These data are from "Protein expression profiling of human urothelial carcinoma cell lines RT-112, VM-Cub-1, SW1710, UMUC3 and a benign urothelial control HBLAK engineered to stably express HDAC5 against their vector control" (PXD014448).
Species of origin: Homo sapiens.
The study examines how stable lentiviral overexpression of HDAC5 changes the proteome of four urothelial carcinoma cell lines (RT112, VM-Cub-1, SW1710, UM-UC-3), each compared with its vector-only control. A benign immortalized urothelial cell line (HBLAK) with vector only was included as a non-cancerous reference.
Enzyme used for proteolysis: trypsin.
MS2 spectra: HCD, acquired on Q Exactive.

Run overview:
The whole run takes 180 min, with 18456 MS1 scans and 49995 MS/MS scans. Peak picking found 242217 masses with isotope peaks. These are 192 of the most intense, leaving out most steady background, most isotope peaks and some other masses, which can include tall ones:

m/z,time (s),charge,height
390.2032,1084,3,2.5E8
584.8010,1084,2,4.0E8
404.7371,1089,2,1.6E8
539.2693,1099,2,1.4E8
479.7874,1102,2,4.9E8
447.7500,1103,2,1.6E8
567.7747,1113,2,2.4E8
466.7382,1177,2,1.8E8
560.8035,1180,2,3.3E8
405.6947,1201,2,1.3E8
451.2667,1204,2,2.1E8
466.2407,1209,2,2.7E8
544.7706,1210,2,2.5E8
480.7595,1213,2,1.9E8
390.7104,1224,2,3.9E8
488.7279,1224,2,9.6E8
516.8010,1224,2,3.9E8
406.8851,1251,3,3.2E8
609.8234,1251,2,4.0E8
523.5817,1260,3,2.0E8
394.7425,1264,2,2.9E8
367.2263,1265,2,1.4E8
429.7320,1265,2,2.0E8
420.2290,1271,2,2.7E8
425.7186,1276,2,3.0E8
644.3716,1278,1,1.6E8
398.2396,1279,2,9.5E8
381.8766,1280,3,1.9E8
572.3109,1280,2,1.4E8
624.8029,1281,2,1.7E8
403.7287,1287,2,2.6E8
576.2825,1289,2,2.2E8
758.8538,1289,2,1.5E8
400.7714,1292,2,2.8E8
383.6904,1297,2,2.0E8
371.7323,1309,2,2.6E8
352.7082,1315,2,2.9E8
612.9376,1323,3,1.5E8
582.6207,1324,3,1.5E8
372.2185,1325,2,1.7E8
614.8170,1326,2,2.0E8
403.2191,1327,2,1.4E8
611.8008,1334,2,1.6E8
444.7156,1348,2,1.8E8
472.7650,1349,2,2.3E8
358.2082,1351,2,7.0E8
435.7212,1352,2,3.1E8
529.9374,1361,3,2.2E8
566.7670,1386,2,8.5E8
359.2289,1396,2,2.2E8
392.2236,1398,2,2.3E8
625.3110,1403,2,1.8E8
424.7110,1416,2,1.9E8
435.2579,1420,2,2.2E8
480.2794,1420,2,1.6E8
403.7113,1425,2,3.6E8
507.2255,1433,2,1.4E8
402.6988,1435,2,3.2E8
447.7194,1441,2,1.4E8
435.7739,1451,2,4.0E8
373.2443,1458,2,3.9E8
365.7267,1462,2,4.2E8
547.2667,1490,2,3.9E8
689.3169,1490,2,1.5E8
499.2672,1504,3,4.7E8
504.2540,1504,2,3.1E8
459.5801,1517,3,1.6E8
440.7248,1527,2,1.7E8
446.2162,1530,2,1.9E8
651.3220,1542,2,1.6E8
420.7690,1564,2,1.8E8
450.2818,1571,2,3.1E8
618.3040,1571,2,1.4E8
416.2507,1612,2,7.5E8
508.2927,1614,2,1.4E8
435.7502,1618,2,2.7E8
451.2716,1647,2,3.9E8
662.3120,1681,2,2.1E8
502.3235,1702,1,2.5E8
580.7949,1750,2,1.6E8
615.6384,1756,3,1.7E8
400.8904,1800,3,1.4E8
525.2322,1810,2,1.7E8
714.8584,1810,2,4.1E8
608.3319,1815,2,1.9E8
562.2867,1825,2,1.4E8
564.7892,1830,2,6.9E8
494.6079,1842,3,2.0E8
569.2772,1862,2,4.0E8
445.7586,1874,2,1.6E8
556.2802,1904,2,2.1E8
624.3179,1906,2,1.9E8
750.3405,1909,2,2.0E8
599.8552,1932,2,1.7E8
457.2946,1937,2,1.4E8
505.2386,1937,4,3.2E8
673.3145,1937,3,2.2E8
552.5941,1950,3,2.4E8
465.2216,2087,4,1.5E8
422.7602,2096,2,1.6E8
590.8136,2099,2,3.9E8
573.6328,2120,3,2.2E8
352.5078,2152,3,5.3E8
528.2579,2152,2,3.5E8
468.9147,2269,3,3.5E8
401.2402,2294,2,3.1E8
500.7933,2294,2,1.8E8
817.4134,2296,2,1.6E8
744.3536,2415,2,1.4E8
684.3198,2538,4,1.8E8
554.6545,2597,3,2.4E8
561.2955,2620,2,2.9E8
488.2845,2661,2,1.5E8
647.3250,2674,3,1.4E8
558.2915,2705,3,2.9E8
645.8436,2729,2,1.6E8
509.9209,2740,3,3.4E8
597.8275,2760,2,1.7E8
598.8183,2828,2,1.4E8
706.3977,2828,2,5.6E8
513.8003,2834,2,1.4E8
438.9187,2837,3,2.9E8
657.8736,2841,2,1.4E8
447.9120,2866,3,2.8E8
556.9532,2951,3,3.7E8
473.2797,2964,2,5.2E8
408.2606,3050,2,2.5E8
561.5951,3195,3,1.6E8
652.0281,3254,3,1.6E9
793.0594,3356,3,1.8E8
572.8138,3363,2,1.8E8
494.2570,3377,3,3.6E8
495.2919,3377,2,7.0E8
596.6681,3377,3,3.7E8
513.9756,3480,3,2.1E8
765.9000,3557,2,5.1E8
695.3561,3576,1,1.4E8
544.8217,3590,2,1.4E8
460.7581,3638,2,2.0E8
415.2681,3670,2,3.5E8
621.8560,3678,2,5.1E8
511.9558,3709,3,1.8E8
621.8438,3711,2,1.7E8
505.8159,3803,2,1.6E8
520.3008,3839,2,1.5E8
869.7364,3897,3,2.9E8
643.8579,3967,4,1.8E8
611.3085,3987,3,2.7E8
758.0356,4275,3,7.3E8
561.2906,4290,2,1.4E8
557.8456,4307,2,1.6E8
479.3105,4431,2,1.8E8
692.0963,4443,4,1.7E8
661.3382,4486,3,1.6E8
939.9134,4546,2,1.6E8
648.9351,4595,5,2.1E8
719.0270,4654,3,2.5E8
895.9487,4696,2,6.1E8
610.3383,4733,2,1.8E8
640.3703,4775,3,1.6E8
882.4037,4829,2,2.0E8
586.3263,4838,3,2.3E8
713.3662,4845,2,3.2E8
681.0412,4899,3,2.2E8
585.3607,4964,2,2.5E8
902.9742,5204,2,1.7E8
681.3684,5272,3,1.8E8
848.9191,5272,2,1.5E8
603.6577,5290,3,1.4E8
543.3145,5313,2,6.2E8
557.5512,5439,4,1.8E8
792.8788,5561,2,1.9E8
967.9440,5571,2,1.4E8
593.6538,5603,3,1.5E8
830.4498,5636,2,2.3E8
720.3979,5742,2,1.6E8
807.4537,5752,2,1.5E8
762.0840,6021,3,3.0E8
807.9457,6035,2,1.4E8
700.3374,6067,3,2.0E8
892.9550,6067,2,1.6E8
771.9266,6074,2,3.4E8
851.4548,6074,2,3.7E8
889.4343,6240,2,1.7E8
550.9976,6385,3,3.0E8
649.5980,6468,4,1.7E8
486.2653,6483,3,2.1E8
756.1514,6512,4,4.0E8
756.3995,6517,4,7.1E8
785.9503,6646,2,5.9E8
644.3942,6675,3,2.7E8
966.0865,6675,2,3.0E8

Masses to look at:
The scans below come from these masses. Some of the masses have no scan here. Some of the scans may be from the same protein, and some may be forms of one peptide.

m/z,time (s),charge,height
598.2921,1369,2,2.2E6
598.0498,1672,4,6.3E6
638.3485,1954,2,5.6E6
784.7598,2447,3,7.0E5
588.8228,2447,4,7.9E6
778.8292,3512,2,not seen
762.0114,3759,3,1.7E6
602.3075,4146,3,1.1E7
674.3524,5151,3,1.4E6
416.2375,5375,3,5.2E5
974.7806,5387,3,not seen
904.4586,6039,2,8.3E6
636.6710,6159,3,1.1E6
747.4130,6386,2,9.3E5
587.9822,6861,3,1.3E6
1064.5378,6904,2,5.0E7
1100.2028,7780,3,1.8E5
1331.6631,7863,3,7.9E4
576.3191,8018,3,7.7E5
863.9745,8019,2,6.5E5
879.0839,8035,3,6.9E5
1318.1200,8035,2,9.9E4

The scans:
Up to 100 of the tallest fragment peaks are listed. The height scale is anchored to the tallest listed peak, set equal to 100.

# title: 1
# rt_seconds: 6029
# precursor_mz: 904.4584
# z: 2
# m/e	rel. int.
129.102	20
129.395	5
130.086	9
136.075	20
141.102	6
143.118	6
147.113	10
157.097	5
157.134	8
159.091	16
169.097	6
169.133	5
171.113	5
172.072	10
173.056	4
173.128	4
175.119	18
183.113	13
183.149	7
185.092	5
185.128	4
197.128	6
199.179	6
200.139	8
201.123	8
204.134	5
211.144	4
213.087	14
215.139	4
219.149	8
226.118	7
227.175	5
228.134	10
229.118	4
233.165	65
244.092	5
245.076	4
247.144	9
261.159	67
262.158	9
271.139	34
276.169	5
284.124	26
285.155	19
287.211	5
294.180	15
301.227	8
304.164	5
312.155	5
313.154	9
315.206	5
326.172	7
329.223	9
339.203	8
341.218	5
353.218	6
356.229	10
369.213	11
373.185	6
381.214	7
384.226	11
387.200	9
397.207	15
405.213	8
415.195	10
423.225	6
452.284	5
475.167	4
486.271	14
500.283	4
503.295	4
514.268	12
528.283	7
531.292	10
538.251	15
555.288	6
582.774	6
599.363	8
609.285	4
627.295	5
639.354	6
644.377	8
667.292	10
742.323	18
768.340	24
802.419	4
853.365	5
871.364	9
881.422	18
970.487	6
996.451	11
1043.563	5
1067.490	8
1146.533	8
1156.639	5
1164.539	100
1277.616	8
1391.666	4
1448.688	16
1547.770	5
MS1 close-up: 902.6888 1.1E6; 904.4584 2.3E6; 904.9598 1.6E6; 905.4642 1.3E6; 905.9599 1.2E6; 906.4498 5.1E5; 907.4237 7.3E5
Peak identities: 1164.54: y10+ | 261.16: b2+ | 233.17: a2+ | 271.14: internal VGN | 284.12: internal PAD | 768.34: y6+ | 129.10: y1-H2O+ | 285.16: internal GNL | 881.42: y7+ | 1448.69: y13+ | 294.18: y2+ | 538.25: y4+ | 397.21: internal LPAD | 514.27: b5-NH3+ | 996.45: y8+ | 384.23: internal VGNL | 531.29: b5+ | 147.11: y1+ | 667.29: y5+ | 228.13: internal NL | 172.07: internal GN | 130.09: y1-NH3+ | 247.14: internal FV | 200.14: internal NL-CO | 1277.62: y11+ | 219.15: internal FV-CO | 1067.49: y9+ | 1146.53: y10-H2O+ | 201.12: internal DI-CO | 405.21: y3-H2O+ | 644.38: b6+ | 183.15: internal LP-CO | 141.10: internal PA-CO | 423.23: y3+ | 169.10: internal PA | 197.13: internal IT-H2O | 582.77: y10++ | 1547.77: y14+ | 276.17: y2-H2O+ | 304.16: internal FVG | 157.10: internal VG | 627.30: internal PADITE | 215.14: internal IT | 229.12: internal DI | 1391.67: y12+ | 245.08: internal ED | 475.17: internal TEDE | 211.14: internal LP | 503.30: a5+
Candidate peptides:
* LFVGNLPADITEDEFK - 99%
Protein: Splicing factor, proline- and glutamine-rich (SFPQ, P23246)

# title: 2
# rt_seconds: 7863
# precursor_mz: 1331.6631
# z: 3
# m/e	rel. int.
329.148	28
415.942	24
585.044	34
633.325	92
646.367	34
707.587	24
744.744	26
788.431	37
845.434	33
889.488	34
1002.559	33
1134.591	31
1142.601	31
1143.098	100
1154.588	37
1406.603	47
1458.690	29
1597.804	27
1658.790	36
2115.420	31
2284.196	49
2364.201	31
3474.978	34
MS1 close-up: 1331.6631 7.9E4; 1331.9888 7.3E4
Peak identities: 1143.10: y20++ | 788.43: y7+ | 889.49: y8+ | 845.43: y15++ | 1002.56: y9+ | 1134.59: y20-NH3++ | 1458.69: y25++
Candidate peptides:
* ESTLEAIGYIC[Carbamidomethyl]QDIDPEQLQDKSN[Deamidated]EILTAIIQGMR - 30%
* ESTLEAIGYIC[Carbamidomethyl]QDIDPEQLQDKSNEILTAIIQGMR at M+1 - 20%
Either deamidation, or the instrument picked a heavier isotope.
Protein: Importin subunit beta-1 (KPNB1, Q14974), if the peptide is right

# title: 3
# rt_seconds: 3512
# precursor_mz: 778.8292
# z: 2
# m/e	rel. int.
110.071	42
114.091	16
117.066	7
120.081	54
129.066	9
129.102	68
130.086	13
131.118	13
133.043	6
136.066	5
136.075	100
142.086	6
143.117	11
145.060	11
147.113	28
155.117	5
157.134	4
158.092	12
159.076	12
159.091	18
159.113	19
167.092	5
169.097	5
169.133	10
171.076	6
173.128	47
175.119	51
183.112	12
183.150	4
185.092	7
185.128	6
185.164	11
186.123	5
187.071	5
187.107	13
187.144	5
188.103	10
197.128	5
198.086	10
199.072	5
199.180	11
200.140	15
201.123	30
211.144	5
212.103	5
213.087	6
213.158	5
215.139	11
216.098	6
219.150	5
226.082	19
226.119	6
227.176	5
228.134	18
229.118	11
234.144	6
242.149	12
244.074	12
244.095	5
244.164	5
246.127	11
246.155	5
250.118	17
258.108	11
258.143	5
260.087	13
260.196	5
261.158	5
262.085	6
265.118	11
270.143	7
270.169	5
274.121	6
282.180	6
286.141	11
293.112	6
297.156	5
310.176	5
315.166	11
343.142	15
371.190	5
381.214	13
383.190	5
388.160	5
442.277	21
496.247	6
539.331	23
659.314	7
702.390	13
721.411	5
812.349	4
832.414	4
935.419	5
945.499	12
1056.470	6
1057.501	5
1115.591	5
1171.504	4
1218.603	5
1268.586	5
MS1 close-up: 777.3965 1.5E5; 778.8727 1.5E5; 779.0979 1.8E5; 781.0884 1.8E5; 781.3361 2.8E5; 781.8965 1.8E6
Peak identities: 136.08: Y immonium | 129.10: y1-H2O+ | 120.08: F immonium | 147.11: y1+ | 226.08: b2-H2O+ | 381.21: y3+ | 130.09: y1-NH3+ | 216.10: a2+ | 234.14: y2+ | 496.25: y4+ | 935.42: y7+ | 244.10: b2+
Candidate peptides:
* ENNYTYEFDFSK - 99%
Protein: tRNA (guanine(37)-N(1))-methyltransferase (TRMT5, Q32P41)

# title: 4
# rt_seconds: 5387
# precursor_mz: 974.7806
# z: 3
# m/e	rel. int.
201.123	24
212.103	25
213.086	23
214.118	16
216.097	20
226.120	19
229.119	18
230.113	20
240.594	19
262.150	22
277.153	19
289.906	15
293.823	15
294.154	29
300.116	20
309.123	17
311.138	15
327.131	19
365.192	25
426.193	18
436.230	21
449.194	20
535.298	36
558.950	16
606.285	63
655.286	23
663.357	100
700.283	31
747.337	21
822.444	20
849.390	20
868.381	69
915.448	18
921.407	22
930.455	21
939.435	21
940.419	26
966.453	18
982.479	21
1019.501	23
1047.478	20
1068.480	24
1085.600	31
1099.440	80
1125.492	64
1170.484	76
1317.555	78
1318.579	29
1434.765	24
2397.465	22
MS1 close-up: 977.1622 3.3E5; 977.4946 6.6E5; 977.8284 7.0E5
Peak identities: 663.36: b6+ | 1099.44: y9+ | 1317.56: y11+ | 1170.48: y10+ | 868.38: y7+ | 606.29: y5+ | 535.30: b5+ | 294.15: b2+ | 365.19: b3+ | 201.12: internal SL | 262.15: y2+ | 921.41: y8-H2O+ | 436.23: b4+ | 216.10: internal QS | 226.12: internal QP | 229.12: internal LD
Candidate peptides:
* [Carbamidomethyl]-VHAAVQPGSLDSESGIFAC[Carbamidomethyl]AFDQSESR - 35%
Protein: Pleiotropic regulator 1 (PLRG1, O43660), if the peptide is right

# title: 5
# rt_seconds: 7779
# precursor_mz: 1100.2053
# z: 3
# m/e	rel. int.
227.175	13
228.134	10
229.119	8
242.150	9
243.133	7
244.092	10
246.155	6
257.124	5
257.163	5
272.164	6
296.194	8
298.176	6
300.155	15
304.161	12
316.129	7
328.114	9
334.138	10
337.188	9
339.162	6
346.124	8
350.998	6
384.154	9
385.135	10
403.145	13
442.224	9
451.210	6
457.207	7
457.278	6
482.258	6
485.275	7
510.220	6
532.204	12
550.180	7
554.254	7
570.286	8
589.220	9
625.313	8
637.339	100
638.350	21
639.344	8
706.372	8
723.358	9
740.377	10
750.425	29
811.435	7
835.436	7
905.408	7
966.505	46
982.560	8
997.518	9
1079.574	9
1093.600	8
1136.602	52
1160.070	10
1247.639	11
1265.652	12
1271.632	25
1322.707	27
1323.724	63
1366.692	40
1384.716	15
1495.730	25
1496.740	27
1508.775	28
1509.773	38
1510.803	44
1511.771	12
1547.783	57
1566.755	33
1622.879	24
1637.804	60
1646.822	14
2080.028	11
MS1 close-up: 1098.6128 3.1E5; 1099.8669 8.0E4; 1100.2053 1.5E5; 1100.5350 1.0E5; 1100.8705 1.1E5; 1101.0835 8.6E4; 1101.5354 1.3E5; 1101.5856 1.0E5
Peak identities: 637.34: y5+ | 1637.80: y15+ | 1136.60: y10+ | 966.51: y8+ | 1366.69: y12+ | 1566.76: y14+ | 750.43: y6+ | 1496.74: y13+ M+1 | 1495.73: y13+ | 300.16: internal GEL | 227.18: internal LL | 403.15: b4+ | 532.20: b5-H2O+ | 1265.65: y11+ | 304.16: y2+ | 1247.64: y11-H2O+ | 334.14: internal EGF | 385.14: b4-H2O+ | 242.15: internal LQ | 589.22: b6-H2O+ | 328.11: b3-H2O+ | 1079.57: y9+ | 346.12: b3+ | 229.12: internal VE | 243.13: internal EL | 316.13: internal EGF-H2O | 257.12: internal QQ
Candidate peptides:
* DTEGFGELLQQAEQLAAETEGISELPHVER at M+2 - 85%
Protein: Nuclear pore complex protein Nup93 (NUP93, Q8N1F7)

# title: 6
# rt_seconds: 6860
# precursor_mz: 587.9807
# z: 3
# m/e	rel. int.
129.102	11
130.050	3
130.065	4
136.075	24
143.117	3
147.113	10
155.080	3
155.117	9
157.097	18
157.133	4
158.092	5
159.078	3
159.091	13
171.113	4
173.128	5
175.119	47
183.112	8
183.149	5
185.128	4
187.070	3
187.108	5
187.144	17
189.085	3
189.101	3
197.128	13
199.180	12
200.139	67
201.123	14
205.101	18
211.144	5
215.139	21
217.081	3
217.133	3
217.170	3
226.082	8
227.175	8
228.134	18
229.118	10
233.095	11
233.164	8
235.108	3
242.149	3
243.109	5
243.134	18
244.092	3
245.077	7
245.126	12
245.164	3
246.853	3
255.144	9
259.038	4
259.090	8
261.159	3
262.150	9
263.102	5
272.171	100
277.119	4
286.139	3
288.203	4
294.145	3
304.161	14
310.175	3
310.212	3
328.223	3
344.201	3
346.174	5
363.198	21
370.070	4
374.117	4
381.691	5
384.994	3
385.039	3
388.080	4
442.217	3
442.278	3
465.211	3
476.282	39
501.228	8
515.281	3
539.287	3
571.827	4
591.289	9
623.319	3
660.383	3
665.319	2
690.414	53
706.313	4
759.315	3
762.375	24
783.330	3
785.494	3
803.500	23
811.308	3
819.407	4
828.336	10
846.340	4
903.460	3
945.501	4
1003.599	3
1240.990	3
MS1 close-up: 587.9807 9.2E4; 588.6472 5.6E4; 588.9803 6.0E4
Peak identities: 200.14: a2+ | 690.41: y6+ | 175.12: y1+ | 476.28: y4+ | 803.50: y7+ | 363.20: y3+ | 228.13: b2+ | 245.13: y2-NH3+ | 828.34: b8-H2O+ | 262.15: y2+ | 501.23: b5+ | 346.17: y3-NH3+ | 158.09: y1-NH3+ | 374.12: internal DEE | 846.34: b8+ | 759.32: b7+ | 310.21: internal ILT-H2O | 785.49: y7-H2O+ | 328.22: internal ILT
Candidate peptides:
* [Carbamidomethyl]-GLGTDEESILTLLTSR - 65%
* GLGTD[Carbamidomethyl]EESILTLLTSR - 5%
These differ only in where the modification sits.
Protein: Annexin A5 (ANXA5, P08758), if the peptide is right

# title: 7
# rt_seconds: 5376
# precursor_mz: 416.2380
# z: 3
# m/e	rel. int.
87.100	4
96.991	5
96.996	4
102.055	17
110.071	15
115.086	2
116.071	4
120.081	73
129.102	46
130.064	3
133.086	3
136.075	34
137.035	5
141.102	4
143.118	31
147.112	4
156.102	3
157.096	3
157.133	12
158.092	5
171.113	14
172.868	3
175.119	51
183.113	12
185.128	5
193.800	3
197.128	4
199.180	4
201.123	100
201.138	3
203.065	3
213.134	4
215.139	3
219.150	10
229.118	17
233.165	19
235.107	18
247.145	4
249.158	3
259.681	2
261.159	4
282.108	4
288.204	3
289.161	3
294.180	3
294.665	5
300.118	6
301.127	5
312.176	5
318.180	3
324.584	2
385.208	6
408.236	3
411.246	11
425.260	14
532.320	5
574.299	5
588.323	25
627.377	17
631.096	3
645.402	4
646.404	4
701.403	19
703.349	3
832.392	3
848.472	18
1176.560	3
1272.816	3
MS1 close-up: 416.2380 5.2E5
Peak identities: 201.12: a2+ | 120.08: F immonium | 175.12: y1+ | 136.08: Y immonium | 143.12: internal AV-CO | 588.32: y4+ | 701.40: y5+ | 233.17: internal FL-CO | 848.47: y6+ | 229.12: b2+ | 110.07: H immonium | 425.26: y3+ | 171.11: internal AV | 157.13: internal LA-CO | 219.15: internal VF-CO | 301.13: internal YH | 158.09: y1-NH3+ | 294.67: y4++ | 185.13: internal LA | 261.16: internal FL | 247.15: internal VF | 213.13: y3++ | 408.24: y3-NH3+ | 288.20: y2+ | 318.18: internal AVF
Candidate peptides:
* DLAVFLYHLR - 99%
Protein: Solute carrier family 12 member 4 (SLC12A4, Q9UP95)

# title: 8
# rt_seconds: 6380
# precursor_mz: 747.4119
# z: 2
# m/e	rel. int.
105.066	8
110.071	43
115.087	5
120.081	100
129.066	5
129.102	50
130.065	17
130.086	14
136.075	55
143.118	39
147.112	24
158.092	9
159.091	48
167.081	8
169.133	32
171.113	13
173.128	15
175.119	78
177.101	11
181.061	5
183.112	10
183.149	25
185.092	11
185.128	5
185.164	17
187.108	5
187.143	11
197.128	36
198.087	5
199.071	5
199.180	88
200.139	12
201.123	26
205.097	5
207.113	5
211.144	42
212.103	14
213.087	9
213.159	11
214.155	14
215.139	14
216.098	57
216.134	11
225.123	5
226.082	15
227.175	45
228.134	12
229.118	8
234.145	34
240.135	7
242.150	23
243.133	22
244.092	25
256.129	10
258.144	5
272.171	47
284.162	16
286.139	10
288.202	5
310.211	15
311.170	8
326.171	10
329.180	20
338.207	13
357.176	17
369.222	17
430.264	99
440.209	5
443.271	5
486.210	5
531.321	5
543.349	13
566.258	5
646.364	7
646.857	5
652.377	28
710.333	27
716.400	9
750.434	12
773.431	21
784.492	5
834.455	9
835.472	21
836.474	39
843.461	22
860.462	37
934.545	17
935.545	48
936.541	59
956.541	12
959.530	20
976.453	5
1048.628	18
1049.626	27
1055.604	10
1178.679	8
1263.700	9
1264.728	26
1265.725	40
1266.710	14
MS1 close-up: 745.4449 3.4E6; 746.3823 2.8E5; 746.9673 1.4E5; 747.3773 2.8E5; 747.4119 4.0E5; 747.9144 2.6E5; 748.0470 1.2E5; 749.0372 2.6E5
Peak identities: 430.26: y4+ | 129.10: y1-H2O+ | 197.13: a2+ | 234.15: y2+ | 710.33: b6+ | 147.11: y1+ | 310.21: a3+ | 130.09: y1-NH3+ | 338.21: b3+ | 543.35: y5+ | 216.13: y2-H2O+ | 225.12: b2+ | 784.49: y7+ | 207.11: b2-H2O+
Candidate peptides:
* [Gln->pyro-Glu]-QILENELQIPVSK - 90%
Protein: FAS-associated factor 1 (FAF1, Q9UNN5)

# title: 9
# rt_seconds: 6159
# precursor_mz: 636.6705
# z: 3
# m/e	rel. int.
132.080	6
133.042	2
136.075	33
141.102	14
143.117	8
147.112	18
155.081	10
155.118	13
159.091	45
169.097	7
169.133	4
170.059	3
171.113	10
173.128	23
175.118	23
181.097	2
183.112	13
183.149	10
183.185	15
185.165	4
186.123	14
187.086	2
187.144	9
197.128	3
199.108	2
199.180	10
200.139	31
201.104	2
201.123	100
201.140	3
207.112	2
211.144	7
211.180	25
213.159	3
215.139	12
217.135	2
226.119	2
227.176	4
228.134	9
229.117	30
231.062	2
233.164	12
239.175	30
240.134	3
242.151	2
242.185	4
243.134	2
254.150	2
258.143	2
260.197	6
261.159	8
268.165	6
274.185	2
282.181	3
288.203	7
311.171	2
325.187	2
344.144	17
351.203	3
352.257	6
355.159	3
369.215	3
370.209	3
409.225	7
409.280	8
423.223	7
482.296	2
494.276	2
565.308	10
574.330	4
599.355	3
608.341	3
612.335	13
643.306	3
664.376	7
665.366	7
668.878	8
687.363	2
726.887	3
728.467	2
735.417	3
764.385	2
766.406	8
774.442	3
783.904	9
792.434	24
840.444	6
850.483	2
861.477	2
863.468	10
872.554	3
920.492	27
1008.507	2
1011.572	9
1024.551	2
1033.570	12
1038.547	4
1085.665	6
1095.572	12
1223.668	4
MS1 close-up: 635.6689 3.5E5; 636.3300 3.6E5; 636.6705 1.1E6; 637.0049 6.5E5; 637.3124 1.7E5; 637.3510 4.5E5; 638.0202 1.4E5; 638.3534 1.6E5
Peak identities: 201.12: a2+ | 229.12: b2+ | 147.11: y1+ | 344.14: internal LDD | 612.34: y10++ | 1095.57: y9+ | 783.90: y13++ | 668.88: y11++ | 766.41: y6+ | 665.37: y5+ | 423.22: y3+ | 840.44: y14++ | 1223.67: y10+ | 608.34: y4+ | 258.14: y2-H2O+ | 861.48: y7-H2O+
Candidate peptides:
* DLLDDLKSELTGK[Carbamidomethyl]FEK - 90%
Protein: Annexin A5 (ANXA5, P08758)

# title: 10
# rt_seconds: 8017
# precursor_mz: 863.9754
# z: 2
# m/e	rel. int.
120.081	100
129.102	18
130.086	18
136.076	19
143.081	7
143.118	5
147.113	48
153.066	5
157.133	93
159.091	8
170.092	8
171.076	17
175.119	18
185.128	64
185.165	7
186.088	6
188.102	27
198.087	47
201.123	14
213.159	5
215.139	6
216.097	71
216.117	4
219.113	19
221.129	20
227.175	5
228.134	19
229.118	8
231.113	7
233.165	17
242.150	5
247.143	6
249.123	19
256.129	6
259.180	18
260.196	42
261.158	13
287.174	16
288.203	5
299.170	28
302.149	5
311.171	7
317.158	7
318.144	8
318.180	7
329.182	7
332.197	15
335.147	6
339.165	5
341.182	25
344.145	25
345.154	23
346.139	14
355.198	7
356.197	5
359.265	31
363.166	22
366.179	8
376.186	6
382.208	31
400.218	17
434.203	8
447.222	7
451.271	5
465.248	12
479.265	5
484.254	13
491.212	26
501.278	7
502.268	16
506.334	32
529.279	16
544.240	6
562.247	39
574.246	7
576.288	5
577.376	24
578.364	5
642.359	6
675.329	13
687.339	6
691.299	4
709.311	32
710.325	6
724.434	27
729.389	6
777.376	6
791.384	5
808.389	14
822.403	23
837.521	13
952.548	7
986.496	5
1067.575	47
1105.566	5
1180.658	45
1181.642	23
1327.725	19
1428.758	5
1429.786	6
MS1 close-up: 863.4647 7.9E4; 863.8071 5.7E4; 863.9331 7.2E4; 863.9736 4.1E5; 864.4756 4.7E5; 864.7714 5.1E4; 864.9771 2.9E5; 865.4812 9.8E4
Peak identities: 120.08: F immonium | 157.13: a2+ | 216.10: internal NT | 185.13: b2+ | 147.11: y1+ | 198.09: internal NT-H2O | 1067.58: y9+ | 1180.66: y10+ | 260.20: y2+ | 506.33: y4+ | 359.27: y3+ | 382.21: b4-H2O+ | 299.17: b3+ | 188.10: internal NT-CO | 724.43: y6+ | 491.21: internal FIDD | 344.15: internal IDD | 345.15: internal NTF-H2O | 363.17: internal NTF | 221.13: internal TF-CO | 249.12: internal TF | 1327.73: y11+ | 219.11: internal FA | 228.13: internal LN | 129.10: y1-H2O+ | 130.09: y1-NH3+ | 400.22: b4+ | 233.17: internal FI-CO | 529.28: b5-H2O+ | 332.20: internal LFA | 201.12: internal ID-CO | 837.52: y7+ | 261.16: internal FI | 465.25: internal FAFV | 229.12: internal ID | 366.18: internal FAF | 329.18: internal LNT | 952.55: y8+ | 231.11: internal TF-H2O | 311.17: internal LNT-H2O | 318.18: internal AFV | 185.17: internal VI-CO | 447.22: internal DLFA | 376.19: internal FID | 247.14: internal FV | 642.36: b6-H2O+ | 213.16: internal VI | 479.27: internal LFAF
Candidate peptides:
* ALNTFIDDLFAFVIK - 99%
Protein: Putative lipid scramblase CLPTM1 (CLPTM1, O96005)

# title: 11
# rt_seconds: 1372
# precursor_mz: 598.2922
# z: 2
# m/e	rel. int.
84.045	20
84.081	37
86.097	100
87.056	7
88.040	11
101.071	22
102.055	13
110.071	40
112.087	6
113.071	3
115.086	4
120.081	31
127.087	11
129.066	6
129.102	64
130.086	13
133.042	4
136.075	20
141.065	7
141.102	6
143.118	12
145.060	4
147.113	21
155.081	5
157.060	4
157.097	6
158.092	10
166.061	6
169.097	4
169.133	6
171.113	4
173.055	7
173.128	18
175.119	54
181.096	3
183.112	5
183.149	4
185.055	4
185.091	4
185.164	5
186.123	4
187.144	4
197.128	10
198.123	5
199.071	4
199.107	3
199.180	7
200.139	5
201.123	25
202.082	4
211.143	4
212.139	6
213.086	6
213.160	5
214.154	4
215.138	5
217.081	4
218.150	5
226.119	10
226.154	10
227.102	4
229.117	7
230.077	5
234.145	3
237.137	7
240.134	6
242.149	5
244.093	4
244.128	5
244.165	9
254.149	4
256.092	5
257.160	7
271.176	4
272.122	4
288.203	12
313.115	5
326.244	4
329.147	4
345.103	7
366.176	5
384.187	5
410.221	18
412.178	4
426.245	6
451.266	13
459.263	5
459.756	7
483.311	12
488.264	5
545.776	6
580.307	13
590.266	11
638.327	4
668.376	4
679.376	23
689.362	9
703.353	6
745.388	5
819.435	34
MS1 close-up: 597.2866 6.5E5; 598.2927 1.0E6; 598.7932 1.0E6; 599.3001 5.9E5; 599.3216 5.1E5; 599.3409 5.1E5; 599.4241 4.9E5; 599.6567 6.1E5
Peak identities: 86.10: L/I immonium | 175.12: y1+ | 679.38: y5+ | 136.08: Y immonium | 84.05: E-H2O immonium | 580.31: y4+ | 102.06: E immonium | 451.27: y3+ | 288.20: y2+ | 88.04: D immonium | 158.09: y1-NH3+ | 173.06: b1+ | 112.09: R-NH3 immonium | 230.08: b2+ | 202.08: a2+ | 271.18: y2-NH3+ | 145.06: a1+ | 329.15: b3+
Candidate peptides:
* [Carbamidomethyl]-DGVGMVEYLR - 45%
* DGVGM[Carbamidomethyl]VEYLR - 25%
These differ only in where the modification sits.
Protein: Serine/arginine-rich splicing factor 9 (SRSF9, Q13242), if the peptide is right

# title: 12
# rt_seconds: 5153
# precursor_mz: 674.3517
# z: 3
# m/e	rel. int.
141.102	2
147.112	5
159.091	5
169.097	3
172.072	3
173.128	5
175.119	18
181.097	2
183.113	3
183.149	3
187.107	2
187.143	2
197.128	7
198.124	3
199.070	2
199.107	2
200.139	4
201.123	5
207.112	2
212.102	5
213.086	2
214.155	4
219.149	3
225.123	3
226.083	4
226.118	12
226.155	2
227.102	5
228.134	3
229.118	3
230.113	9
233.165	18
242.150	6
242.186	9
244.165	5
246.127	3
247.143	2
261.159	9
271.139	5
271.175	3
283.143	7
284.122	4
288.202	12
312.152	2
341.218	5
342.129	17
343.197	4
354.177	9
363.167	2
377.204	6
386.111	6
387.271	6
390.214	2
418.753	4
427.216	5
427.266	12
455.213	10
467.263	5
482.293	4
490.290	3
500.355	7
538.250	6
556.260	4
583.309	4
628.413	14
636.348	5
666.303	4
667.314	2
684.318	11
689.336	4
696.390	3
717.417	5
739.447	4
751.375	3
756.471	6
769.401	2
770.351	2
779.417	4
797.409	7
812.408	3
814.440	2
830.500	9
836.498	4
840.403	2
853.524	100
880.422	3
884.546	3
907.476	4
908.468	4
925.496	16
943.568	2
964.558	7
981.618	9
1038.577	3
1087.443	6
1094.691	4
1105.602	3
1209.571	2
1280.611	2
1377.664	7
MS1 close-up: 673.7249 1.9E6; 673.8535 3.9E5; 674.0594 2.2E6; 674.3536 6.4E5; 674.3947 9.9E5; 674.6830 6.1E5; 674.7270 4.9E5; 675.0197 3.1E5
Peak identities: 175.12: y1+ | 233.17: a2+ | 261.16: b2+ | 1377.66: y11+ | 636.35: y4+ | 689.34: y11++ | 751.38: y5+ | 880.42: y6+ | 1280.61: y10+ | 1209.57: y9+
Candidate peptides:
* LFVGNLPADITEDEFK[Carbamidomethyl]R - 30%
* LFVGNLPADITEDE[Carbamidomethyl]FKR - 10%
These differ only in where the modification sits.
Protein: Splicing factor, proline- and glutamine-rich (SFPQ, P23246), if the peptide is right

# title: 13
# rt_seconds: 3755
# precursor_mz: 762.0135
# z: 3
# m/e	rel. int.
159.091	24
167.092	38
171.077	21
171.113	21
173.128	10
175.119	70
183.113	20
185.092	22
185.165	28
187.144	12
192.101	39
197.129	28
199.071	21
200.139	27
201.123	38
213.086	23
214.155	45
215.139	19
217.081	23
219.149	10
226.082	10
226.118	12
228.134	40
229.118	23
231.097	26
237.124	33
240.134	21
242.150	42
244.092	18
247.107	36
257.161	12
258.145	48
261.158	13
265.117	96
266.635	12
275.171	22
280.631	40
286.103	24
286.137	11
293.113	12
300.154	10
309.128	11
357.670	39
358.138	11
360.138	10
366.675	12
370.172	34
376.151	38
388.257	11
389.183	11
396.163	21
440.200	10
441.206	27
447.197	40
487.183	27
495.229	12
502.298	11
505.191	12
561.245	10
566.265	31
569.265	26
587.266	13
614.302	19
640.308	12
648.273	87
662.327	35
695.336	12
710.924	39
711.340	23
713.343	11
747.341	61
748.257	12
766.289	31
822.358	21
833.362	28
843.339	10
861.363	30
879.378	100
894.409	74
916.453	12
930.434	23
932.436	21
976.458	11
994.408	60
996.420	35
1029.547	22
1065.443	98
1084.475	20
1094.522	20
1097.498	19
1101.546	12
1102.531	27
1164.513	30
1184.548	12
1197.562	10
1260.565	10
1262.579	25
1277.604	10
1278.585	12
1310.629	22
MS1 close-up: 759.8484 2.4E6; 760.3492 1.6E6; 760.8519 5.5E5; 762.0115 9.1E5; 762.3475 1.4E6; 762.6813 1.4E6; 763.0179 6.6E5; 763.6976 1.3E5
Peak identities: 879.38: b7+ | 1065.44: y9+ | 265.12: a2+ | 994.41: y8+ | 258.15: y2-NH3+ | 376.15: b3-H2O+ | 662.33: y5+ | 766.29: b6+ | 1164.51: y10+ | 861.36: b7-H2O+ | 275.17: y2+ | 822.36: y6+ | 244.09: internal ADG | 505.19: b4-H2O+ | 257.16: y2-H2O+ | 293.11: b2+ | 502.30: y4+ | 388.26: y3+ | 286.14: internal VAD | 360.14: internal TEE | 1260.57: y11-NH3+ | 1277.60: y11+
Candidate peptides:
* EYTEENIQLVADGC[Carbamidomethyl]C[Carbamidomethyl]NLQK - 99%
Protein: Monofunctional C1-tetrahydrofolate synthase, mitochondrial (MTHFD1L, Q6UB35)

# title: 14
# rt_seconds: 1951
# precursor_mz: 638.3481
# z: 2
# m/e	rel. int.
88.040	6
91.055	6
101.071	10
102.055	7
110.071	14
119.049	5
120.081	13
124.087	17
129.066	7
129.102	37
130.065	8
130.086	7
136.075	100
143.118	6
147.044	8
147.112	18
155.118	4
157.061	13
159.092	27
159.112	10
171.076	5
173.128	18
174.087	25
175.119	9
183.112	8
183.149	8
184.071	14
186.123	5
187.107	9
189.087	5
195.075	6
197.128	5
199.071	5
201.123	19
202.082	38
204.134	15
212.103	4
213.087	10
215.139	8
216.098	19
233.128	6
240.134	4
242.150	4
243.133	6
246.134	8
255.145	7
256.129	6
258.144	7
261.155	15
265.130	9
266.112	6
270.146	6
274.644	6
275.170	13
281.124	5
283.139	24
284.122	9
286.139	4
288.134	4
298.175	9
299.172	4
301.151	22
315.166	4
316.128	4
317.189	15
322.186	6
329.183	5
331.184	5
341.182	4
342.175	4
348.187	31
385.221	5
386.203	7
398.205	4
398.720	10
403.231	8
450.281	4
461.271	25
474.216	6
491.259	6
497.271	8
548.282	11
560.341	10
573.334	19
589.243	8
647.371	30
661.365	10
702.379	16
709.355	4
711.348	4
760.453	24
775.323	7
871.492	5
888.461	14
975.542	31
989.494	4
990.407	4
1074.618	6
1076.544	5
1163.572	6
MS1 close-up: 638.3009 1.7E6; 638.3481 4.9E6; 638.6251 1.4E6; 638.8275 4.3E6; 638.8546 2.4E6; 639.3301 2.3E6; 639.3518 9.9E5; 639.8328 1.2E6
Peak identities: 202.08: b2+ | 129.10: y1-H2O+ | 348.19: y4+ | 975.54: y10+ | 647.37: y7+ | 174.09: a2+ | 461.27: y5+ | 283.14: b3-H2O+ | 760.45: y8+ | 301.15: b3+ | 147.11: y1+ | 204.13: y2+ | 261.16: y3+ | 184.07: b2-H2O+ | 560.34: y6+ | 101.07: Q immonium | 187.11: y2-NH3+ | 284.12: b3-NH3+ | 258.14: internal LSG | 130.09: y1-NH3+ | 1074.62: y11+ | 329.18: internal SQI | 871.49: y9-NH3+ | 186.12: y2-H2O+ | 240.13: internal LSG-H2O | 315.17: internal VSQ
Candidate peptides:
* NSVSQISVLSGGK - 99%
Protein: Actin-related protein 2/3 complex subunit 1B (ARPC1B, O15143)

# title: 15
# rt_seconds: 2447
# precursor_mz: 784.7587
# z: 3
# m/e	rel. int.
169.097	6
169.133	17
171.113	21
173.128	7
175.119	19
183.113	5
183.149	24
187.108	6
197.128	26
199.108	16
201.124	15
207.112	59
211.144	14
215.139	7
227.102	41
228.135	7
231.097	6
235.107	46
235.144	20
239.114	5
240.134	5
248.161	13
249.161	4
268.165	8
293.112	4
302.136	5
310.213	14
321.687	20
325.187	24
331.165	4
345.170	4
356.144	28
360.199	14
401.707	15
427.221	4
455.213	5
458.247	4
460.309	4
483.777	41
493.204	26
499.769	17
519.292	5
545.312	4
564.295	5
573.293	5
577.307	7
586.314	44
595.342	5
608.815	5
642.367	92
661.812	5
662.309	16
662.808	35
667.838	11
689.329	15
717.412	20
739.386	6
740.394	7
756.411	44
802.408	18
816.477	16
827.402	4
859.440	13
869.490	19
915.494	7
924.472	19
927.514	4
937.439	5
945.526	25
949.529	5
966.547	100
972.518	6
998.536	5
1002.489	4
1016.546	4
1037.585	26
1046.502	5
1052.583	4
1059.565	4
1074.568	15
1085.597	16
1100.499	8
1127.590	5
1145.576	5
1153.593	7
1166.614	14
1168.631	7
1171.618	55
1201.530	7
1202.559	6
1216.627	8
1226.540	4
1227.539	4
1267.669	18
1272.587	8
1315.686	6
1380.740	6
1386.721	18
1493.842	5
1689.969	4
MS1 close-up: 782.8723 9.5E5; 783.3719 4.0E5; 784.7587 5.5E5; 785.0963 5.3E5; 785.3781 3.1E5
Peak identities: 966.55: y8+ | 642.37: y5+ | 756.41: y6+ | 483.78: y8++ | 356.14: internal PEE | 493.20: internal PEEH | 1037.59: y9+ | 325.19: internal PLN | 171.11: b2+ | 321.69: y5++ | 869.49: y7+ | 175.12: y1+ | 1267.67: y11+ | 1386.72: b13+ | 1085.60: b10+ | 689.33: internal PEEHPV | 1166.61: y10+ | 310.21: internal PVL | 360.20: y3+ | 859.44: b8+ | 268.17: b3+ | 1168.63: b11-H2O+ | 972.52: b9+ | 1380.74: y12+ | 1315.69: b12+ | 739.39: y6-NH3+ | 302.14: internal TEA | 949.53: y8-NH3+ | 519.29: y9++ | 1493.84: y13+ | 1689.97: y15+ | 545.31: y4+
Candidate peptides:
* VAPEEHPVLLTEAPLNPK[Carbamidomethyl]ANR - 90%
Protein: Actin, cytoplasmic 2 (ACTG1, P63261) (or a close relative)

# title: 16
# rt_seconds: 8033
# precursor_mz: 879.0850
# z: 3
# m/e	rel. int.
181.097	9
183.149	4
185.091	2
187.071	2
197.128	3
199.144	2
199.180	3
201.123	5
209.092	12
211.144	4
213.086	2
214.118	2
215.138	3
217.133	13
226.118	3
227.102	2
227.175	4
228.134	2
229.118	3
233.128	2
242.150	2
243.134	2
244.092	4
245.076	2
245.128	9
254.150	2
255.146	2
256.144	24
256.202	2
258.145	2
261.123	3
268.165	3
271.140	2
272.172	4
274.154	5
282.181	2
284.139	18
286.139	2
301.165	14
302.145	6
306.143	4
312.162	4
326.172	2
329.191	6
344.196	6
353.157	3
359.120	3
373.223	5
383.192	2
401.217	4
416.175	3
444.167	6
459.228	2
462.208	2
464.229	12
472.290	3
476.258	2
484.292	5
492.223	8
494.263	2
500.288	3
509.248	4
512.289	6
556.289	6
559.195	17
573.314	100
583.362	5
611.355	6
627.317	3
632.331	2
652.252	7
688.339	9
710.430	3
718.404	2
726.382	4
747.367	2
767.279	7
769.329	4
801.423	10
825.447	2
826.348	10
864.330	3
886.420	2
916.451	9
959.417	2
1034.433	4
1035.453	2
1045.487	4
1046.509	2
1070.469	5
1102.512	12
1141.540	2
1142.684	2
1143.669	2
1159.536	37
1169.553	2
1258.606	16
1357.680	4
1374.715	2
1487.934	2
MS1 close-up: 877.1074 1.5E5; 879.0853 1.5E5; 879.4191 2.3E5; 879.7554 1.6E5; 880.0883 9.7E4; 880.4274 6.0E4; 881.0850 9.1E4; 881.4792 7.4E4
Peak identities: 573.31: y5+ | 1159.54: y11+ | 256.14: internal PW-CO | 284.14: internal PW | 559.20: internal PWC[Carbamidomethyl]D | 1258.61: y12+ | 217.13: internal PF-CO | 209.09: b2+ | 464.23: a4+ | 1102.51: y10+ | 801.42: y7+ | 916.45: y8+ | 688.34: y6+ | 245.13: internal PF | 181.10: a2+ | 492.22: b4+ | 767.28: b6+ | 652.25: b5+ | 512.29: internal PLGPF | 611.36: internal PLGPFV | 329.19: y3+ | 344.20: internal PFV | 444.17: internal PWC[Carbamidomethyl] | 556.29: y5-NH3+ | 201.12: internal DL-CO | 183.15: internal PL-CO | 306.14: b3+ | 1045.49: y9+ | 401.22: y7++ | 1034.43: b9+ | 272.17: y2+ | 211.14: internal PL | 244.09: internal GGE | 312.16: y3-NH3+ | 1357.68: y13+ | 769.33: internal PWC[Carbamidomethyl]DPL | 268.17: internal PLG | 359.12: internal GGED | 229.12: internal DL | 864.33: b7+ | 500.29: internal PFVVG | 383.19: internal DPLG | 187.07: internal GE | 213.09: internal DP | 255.15: y2-NH3+ | 214.12: internal VGG | 476.26: y4+ | 245.08: internal ED | 185.09: internal DP-CO | 959.42: b8-H2O+ | 459.23: y4-NH3+ | 326.17: internal DPL | 199.14: internal VV
Candidate peptides:
* [Gln->pyro-Glu]-QPPWC[Carbamidomethyl]DPLGPFVVGGEDLDPFGPR - 99%
Protein: Proteasome inhibitor PI31 subunit (PSMF1, Q92530)

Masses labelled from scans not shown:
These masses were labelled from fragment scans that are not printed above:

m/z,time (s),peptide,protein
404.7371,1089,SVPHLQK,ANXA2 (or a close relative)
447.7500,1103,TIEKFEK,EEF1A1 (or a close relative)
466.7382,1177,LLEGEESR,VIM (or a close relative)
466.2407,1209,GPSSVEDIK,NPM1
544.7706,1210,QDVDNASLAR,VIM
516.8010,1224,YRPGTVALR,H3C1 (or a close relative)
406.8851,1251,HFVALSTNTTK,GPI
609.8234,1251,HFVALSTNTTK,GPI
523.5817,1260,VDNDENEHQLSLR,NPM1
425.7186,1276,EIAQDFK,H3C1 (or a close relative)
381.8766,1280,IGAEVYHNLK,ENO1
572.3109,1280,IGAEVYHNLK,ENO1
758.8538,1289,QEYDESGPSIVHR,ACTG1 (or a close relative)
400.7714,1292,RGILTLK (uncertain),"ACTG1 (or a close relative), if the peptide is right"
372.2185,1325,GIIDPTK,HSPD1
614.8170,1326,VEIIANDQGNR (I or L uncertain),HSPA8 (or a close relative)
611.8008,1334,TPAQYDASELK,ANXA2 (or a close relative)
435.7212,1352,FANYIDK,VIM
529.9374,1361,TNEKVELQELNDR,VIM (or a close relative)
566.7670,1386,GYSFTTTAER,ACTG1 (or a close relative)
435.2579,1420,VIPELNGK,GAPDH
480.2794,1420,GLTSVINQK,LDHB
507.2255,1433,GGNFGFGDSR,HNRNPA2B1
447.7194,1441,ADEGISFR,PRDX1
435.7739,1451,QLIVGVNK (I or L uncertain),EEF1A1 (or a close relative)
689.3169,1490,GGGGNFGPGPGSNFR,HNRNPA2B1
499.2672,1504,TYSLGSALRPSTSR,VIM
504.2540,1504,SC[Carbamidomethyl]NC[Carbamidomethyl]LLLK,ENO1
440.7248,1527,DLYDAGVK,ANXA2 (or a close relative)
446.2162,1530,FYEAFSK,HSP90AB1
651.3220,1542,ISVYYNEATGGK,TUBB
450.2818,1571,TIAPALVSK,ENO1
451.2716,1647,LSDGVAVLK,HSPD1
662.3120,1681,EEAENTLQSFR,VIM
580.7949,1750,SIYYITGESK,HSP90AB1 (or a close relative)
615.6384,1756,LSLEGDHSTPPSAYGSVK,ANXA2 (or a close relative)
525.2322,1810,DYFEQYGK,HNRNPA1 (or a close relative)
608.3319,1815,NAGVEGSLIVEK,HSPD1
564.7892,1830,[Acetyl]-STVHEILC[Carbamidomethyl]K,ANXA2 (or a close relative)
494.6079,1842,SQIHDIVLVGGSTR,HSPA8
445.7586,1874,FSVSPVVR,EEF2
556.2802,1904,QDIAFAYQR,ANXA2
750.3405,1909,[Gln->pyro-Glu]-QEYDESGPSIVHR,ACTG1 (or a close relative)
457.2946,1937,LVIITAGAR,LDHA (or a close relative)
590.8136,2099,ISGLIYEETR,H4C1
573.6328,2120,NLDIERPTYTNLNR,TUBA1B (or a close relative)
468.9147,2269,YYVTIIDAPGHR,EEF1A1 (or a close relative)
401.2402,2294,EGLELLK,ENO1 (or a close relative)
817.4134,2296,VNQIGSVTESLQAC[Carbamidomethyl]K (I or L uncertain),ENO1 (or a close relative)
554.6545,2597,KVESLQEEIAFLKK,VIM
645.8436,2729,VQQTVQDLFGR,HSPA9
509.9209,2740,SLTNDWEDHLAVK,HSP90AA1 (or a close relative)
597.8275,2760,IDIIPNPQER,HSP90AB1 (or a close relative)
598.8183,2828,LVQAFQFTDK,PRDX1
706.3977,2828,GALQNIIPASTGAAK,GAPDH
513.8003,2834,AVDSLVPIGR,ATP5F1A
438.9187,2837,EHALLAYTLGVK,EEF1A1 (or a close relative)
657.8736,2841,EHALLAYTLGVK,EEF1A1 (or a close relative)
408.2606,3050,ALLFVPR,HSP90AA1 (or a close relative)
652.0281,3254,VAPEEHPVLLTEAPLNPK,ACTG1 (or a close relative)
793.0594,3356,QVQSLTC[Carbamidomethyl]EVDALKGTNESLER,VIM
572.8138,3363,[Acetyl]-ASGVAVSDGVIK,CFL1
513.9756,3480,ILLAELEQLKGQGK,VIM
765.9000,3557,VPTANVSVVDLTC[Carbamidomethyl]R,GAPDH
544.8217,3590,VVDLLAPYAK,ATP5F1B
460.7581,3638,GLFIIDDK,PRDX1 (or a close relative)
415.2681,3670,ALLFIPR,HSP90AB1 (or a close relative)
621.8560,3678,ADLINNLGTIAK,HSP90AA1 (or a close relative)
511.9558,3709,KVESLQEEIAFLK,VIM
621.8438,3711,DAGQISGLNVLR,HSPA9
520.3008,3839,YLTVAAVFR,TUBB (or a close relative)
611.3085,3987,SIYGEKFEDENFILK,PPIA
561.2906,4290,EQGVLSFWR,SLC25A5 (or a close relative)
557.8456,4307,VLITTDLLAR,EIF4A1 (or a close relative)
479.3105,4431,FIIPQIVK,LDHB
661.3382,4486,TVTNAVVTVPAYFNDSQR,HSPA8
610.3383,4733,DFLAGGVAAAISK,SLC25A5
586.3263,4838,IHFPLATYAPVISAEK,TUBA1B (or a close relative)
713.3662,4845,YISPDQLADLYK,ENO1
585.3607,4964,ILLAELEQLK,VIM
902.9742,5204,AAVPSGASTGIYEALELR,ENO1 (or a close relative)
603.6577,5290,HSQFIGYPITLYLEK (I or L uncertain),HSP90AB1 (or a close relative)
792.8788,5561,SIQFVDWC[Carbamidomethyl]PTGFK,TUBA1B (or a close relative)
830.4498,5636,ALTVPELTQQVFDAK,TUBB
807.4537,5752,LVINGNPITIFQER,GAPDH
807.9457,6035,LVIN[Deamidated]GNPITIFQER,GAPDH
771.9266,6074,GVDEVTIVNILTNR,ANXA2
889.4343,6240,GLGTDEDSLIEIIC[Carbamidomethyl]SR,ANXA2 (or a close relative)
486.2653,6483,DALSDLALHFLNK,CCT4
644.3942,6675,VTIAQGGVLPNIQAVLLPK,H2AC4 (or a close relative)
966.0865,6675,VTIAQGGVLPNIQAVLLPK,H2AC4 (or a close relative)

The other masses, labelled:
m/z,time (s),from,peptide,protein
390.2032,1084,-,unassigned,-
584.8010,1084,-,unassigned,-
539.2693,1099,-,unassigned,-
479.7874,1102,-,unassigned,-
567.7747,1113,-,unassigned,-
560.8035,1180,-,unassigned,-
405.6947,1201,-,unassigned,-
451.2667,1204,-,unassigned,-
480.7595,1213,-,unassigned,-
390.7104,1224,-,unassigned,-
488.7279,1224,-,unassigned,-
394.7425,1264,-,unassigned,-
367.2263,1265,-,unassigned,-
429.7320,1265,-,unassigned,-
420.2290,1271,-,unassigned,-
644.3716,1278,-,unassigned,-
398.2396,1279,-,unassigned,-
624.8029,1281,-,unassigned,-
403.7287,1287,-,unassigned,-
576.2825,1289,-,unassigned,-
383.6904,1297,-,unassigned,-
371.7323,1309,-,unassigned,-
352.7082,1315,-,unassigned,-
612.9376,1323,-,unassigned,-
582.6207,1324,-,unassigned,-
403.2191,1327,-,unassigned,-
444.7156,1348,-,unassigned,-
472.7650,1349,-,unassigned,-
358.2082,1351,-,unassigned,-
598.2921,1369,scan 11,[Carbamidomethyl]-DGVGMVEYLR (only a guess),"SRSF9, if the peptide is right"
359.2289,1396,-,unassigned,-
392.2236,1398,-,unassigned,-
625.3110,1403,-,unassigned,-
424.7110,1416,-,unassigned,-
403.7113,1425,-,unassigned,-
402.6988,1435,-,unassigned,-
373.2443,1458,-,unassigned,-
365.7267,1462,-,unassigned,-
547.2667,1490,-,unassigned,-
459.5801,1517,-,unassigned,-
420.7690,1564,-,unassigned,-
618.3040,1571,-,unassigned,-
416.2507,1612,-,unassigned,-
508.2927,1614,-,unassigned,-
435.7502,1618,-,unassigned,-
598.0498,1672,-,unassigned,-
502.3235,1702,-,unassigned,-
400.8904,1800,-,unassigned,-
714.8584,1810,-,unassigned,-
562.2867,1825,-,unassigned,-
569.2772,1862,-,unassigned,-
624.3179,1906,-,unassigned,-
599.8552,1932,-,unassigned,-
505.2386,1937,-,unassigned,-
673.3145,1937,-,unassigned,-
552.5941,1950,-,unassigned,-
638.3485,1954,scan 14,NSVSQISVLSGGK,ARPC1B
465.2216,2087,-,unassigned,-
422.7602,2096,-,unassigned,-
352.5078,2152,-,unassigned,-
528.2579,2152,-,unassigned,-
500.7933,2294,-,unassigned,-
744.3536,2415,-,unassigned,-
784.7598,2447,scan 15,VAPEEHPVLLTEAPLNPK[Carbamidomethyl]ANR,ACTG1 (or a close relative)
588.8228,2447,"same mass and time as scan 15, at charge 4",VAPEEHPVLLTEAPLNPK[Carbamidomethyl]ANR,ACTG1 (or a close relative)
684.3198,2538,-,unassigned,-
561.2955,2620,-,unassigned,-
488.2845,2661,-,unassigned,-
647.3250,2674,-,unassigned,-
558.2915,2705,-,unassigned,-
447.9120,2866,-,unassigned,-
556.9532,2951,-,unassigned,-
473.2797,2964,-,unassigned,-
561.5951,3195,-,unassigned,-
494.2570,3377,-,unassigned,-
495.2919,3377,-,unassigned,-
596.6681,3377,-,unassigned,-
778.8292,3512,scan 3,ENNYTYEFDFSK,TRMT5
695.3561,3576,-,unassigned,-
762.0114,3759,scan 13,EYTEENIQLVADGC[Carbamidomethyl]C[Carbamidomethyl]NLQK,MTHFD1L
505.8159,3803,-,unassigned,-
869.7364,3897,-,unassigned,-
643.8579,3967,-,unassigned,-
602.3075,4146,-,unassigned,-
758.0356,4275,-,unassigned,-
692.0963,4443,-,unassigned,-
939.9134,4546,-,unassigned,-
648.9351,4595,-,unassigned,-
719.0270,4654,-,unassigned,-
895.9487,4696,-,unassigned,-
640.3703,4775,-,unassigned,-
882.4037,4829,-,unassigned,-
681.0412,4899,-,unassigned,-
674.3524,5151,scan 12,LFVGNLPADITEDEFK[Carbamidomethyl]R (only a guess),"SFPQ, if the peptide is right"
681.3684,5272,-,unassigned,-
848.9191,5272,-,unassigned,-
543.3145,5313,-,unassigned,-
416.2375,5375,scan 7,DLAVFLYHLR,SLC12A4
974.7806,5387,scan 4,[Carbamidomethyl]-VHAAVQPGSLDSESGIFAC[Carbamidomethyl]AFDQSESR (only a guess),"PLRG1, if the peptide is right"
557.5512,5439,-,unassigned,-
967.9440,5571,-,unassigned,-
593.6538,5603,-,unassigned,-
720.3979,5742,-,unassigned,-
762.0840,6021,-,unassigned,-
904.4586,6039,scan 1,LFVGNLPADITEDEFK,SFPQ
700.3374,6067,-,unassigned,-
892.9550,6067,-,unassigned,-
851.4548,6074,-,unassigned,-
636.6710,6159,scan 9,DLLDDLKSELTGK[Carbamidomethyl]FEK,ANXA5
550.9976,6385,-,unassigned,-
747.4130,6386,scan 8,[Gln->pyro-Glu]-QILENELQIPVSK,FAF1
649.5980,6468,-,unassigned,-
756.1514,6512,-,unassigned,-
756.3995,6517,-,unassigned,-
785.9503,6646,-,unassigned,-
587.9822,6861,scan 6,[Carbamidomethyl]-GLGTDEESILTLLTSR (uncertain),"ANXA5, if the peptide is right"
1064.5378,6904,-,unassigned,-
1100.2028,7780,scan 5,DTEGFGELLQQAEQLAAETEGISELPHVER at M+2,NUP93
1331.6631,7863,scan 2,ESTLEAIGYIC[Carbamidomethyl]QDIDPEQLQDKSN[Deamidated]EILTAIIQGMR (only a guess),"KPNB1, if the peptide is right"
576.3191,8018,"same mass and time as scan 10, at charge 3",ALNTFIDDLFAFVIK,CLPTM1
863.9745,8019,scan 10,ALNTFIDDLFAFVIK,CLPTM1
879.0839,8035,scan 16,[Gln->pyro-Glu]-QPPWC[Carbamidomethyl]DPLGPFVVGGEDLDPFGPR,PSMF1
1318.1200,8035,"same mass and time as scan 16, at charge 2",[Gln->pyro-Glu]-QPPWC[Carbamidomethyl]DPLGPFVVGGEDLDPFGPR,PSMF1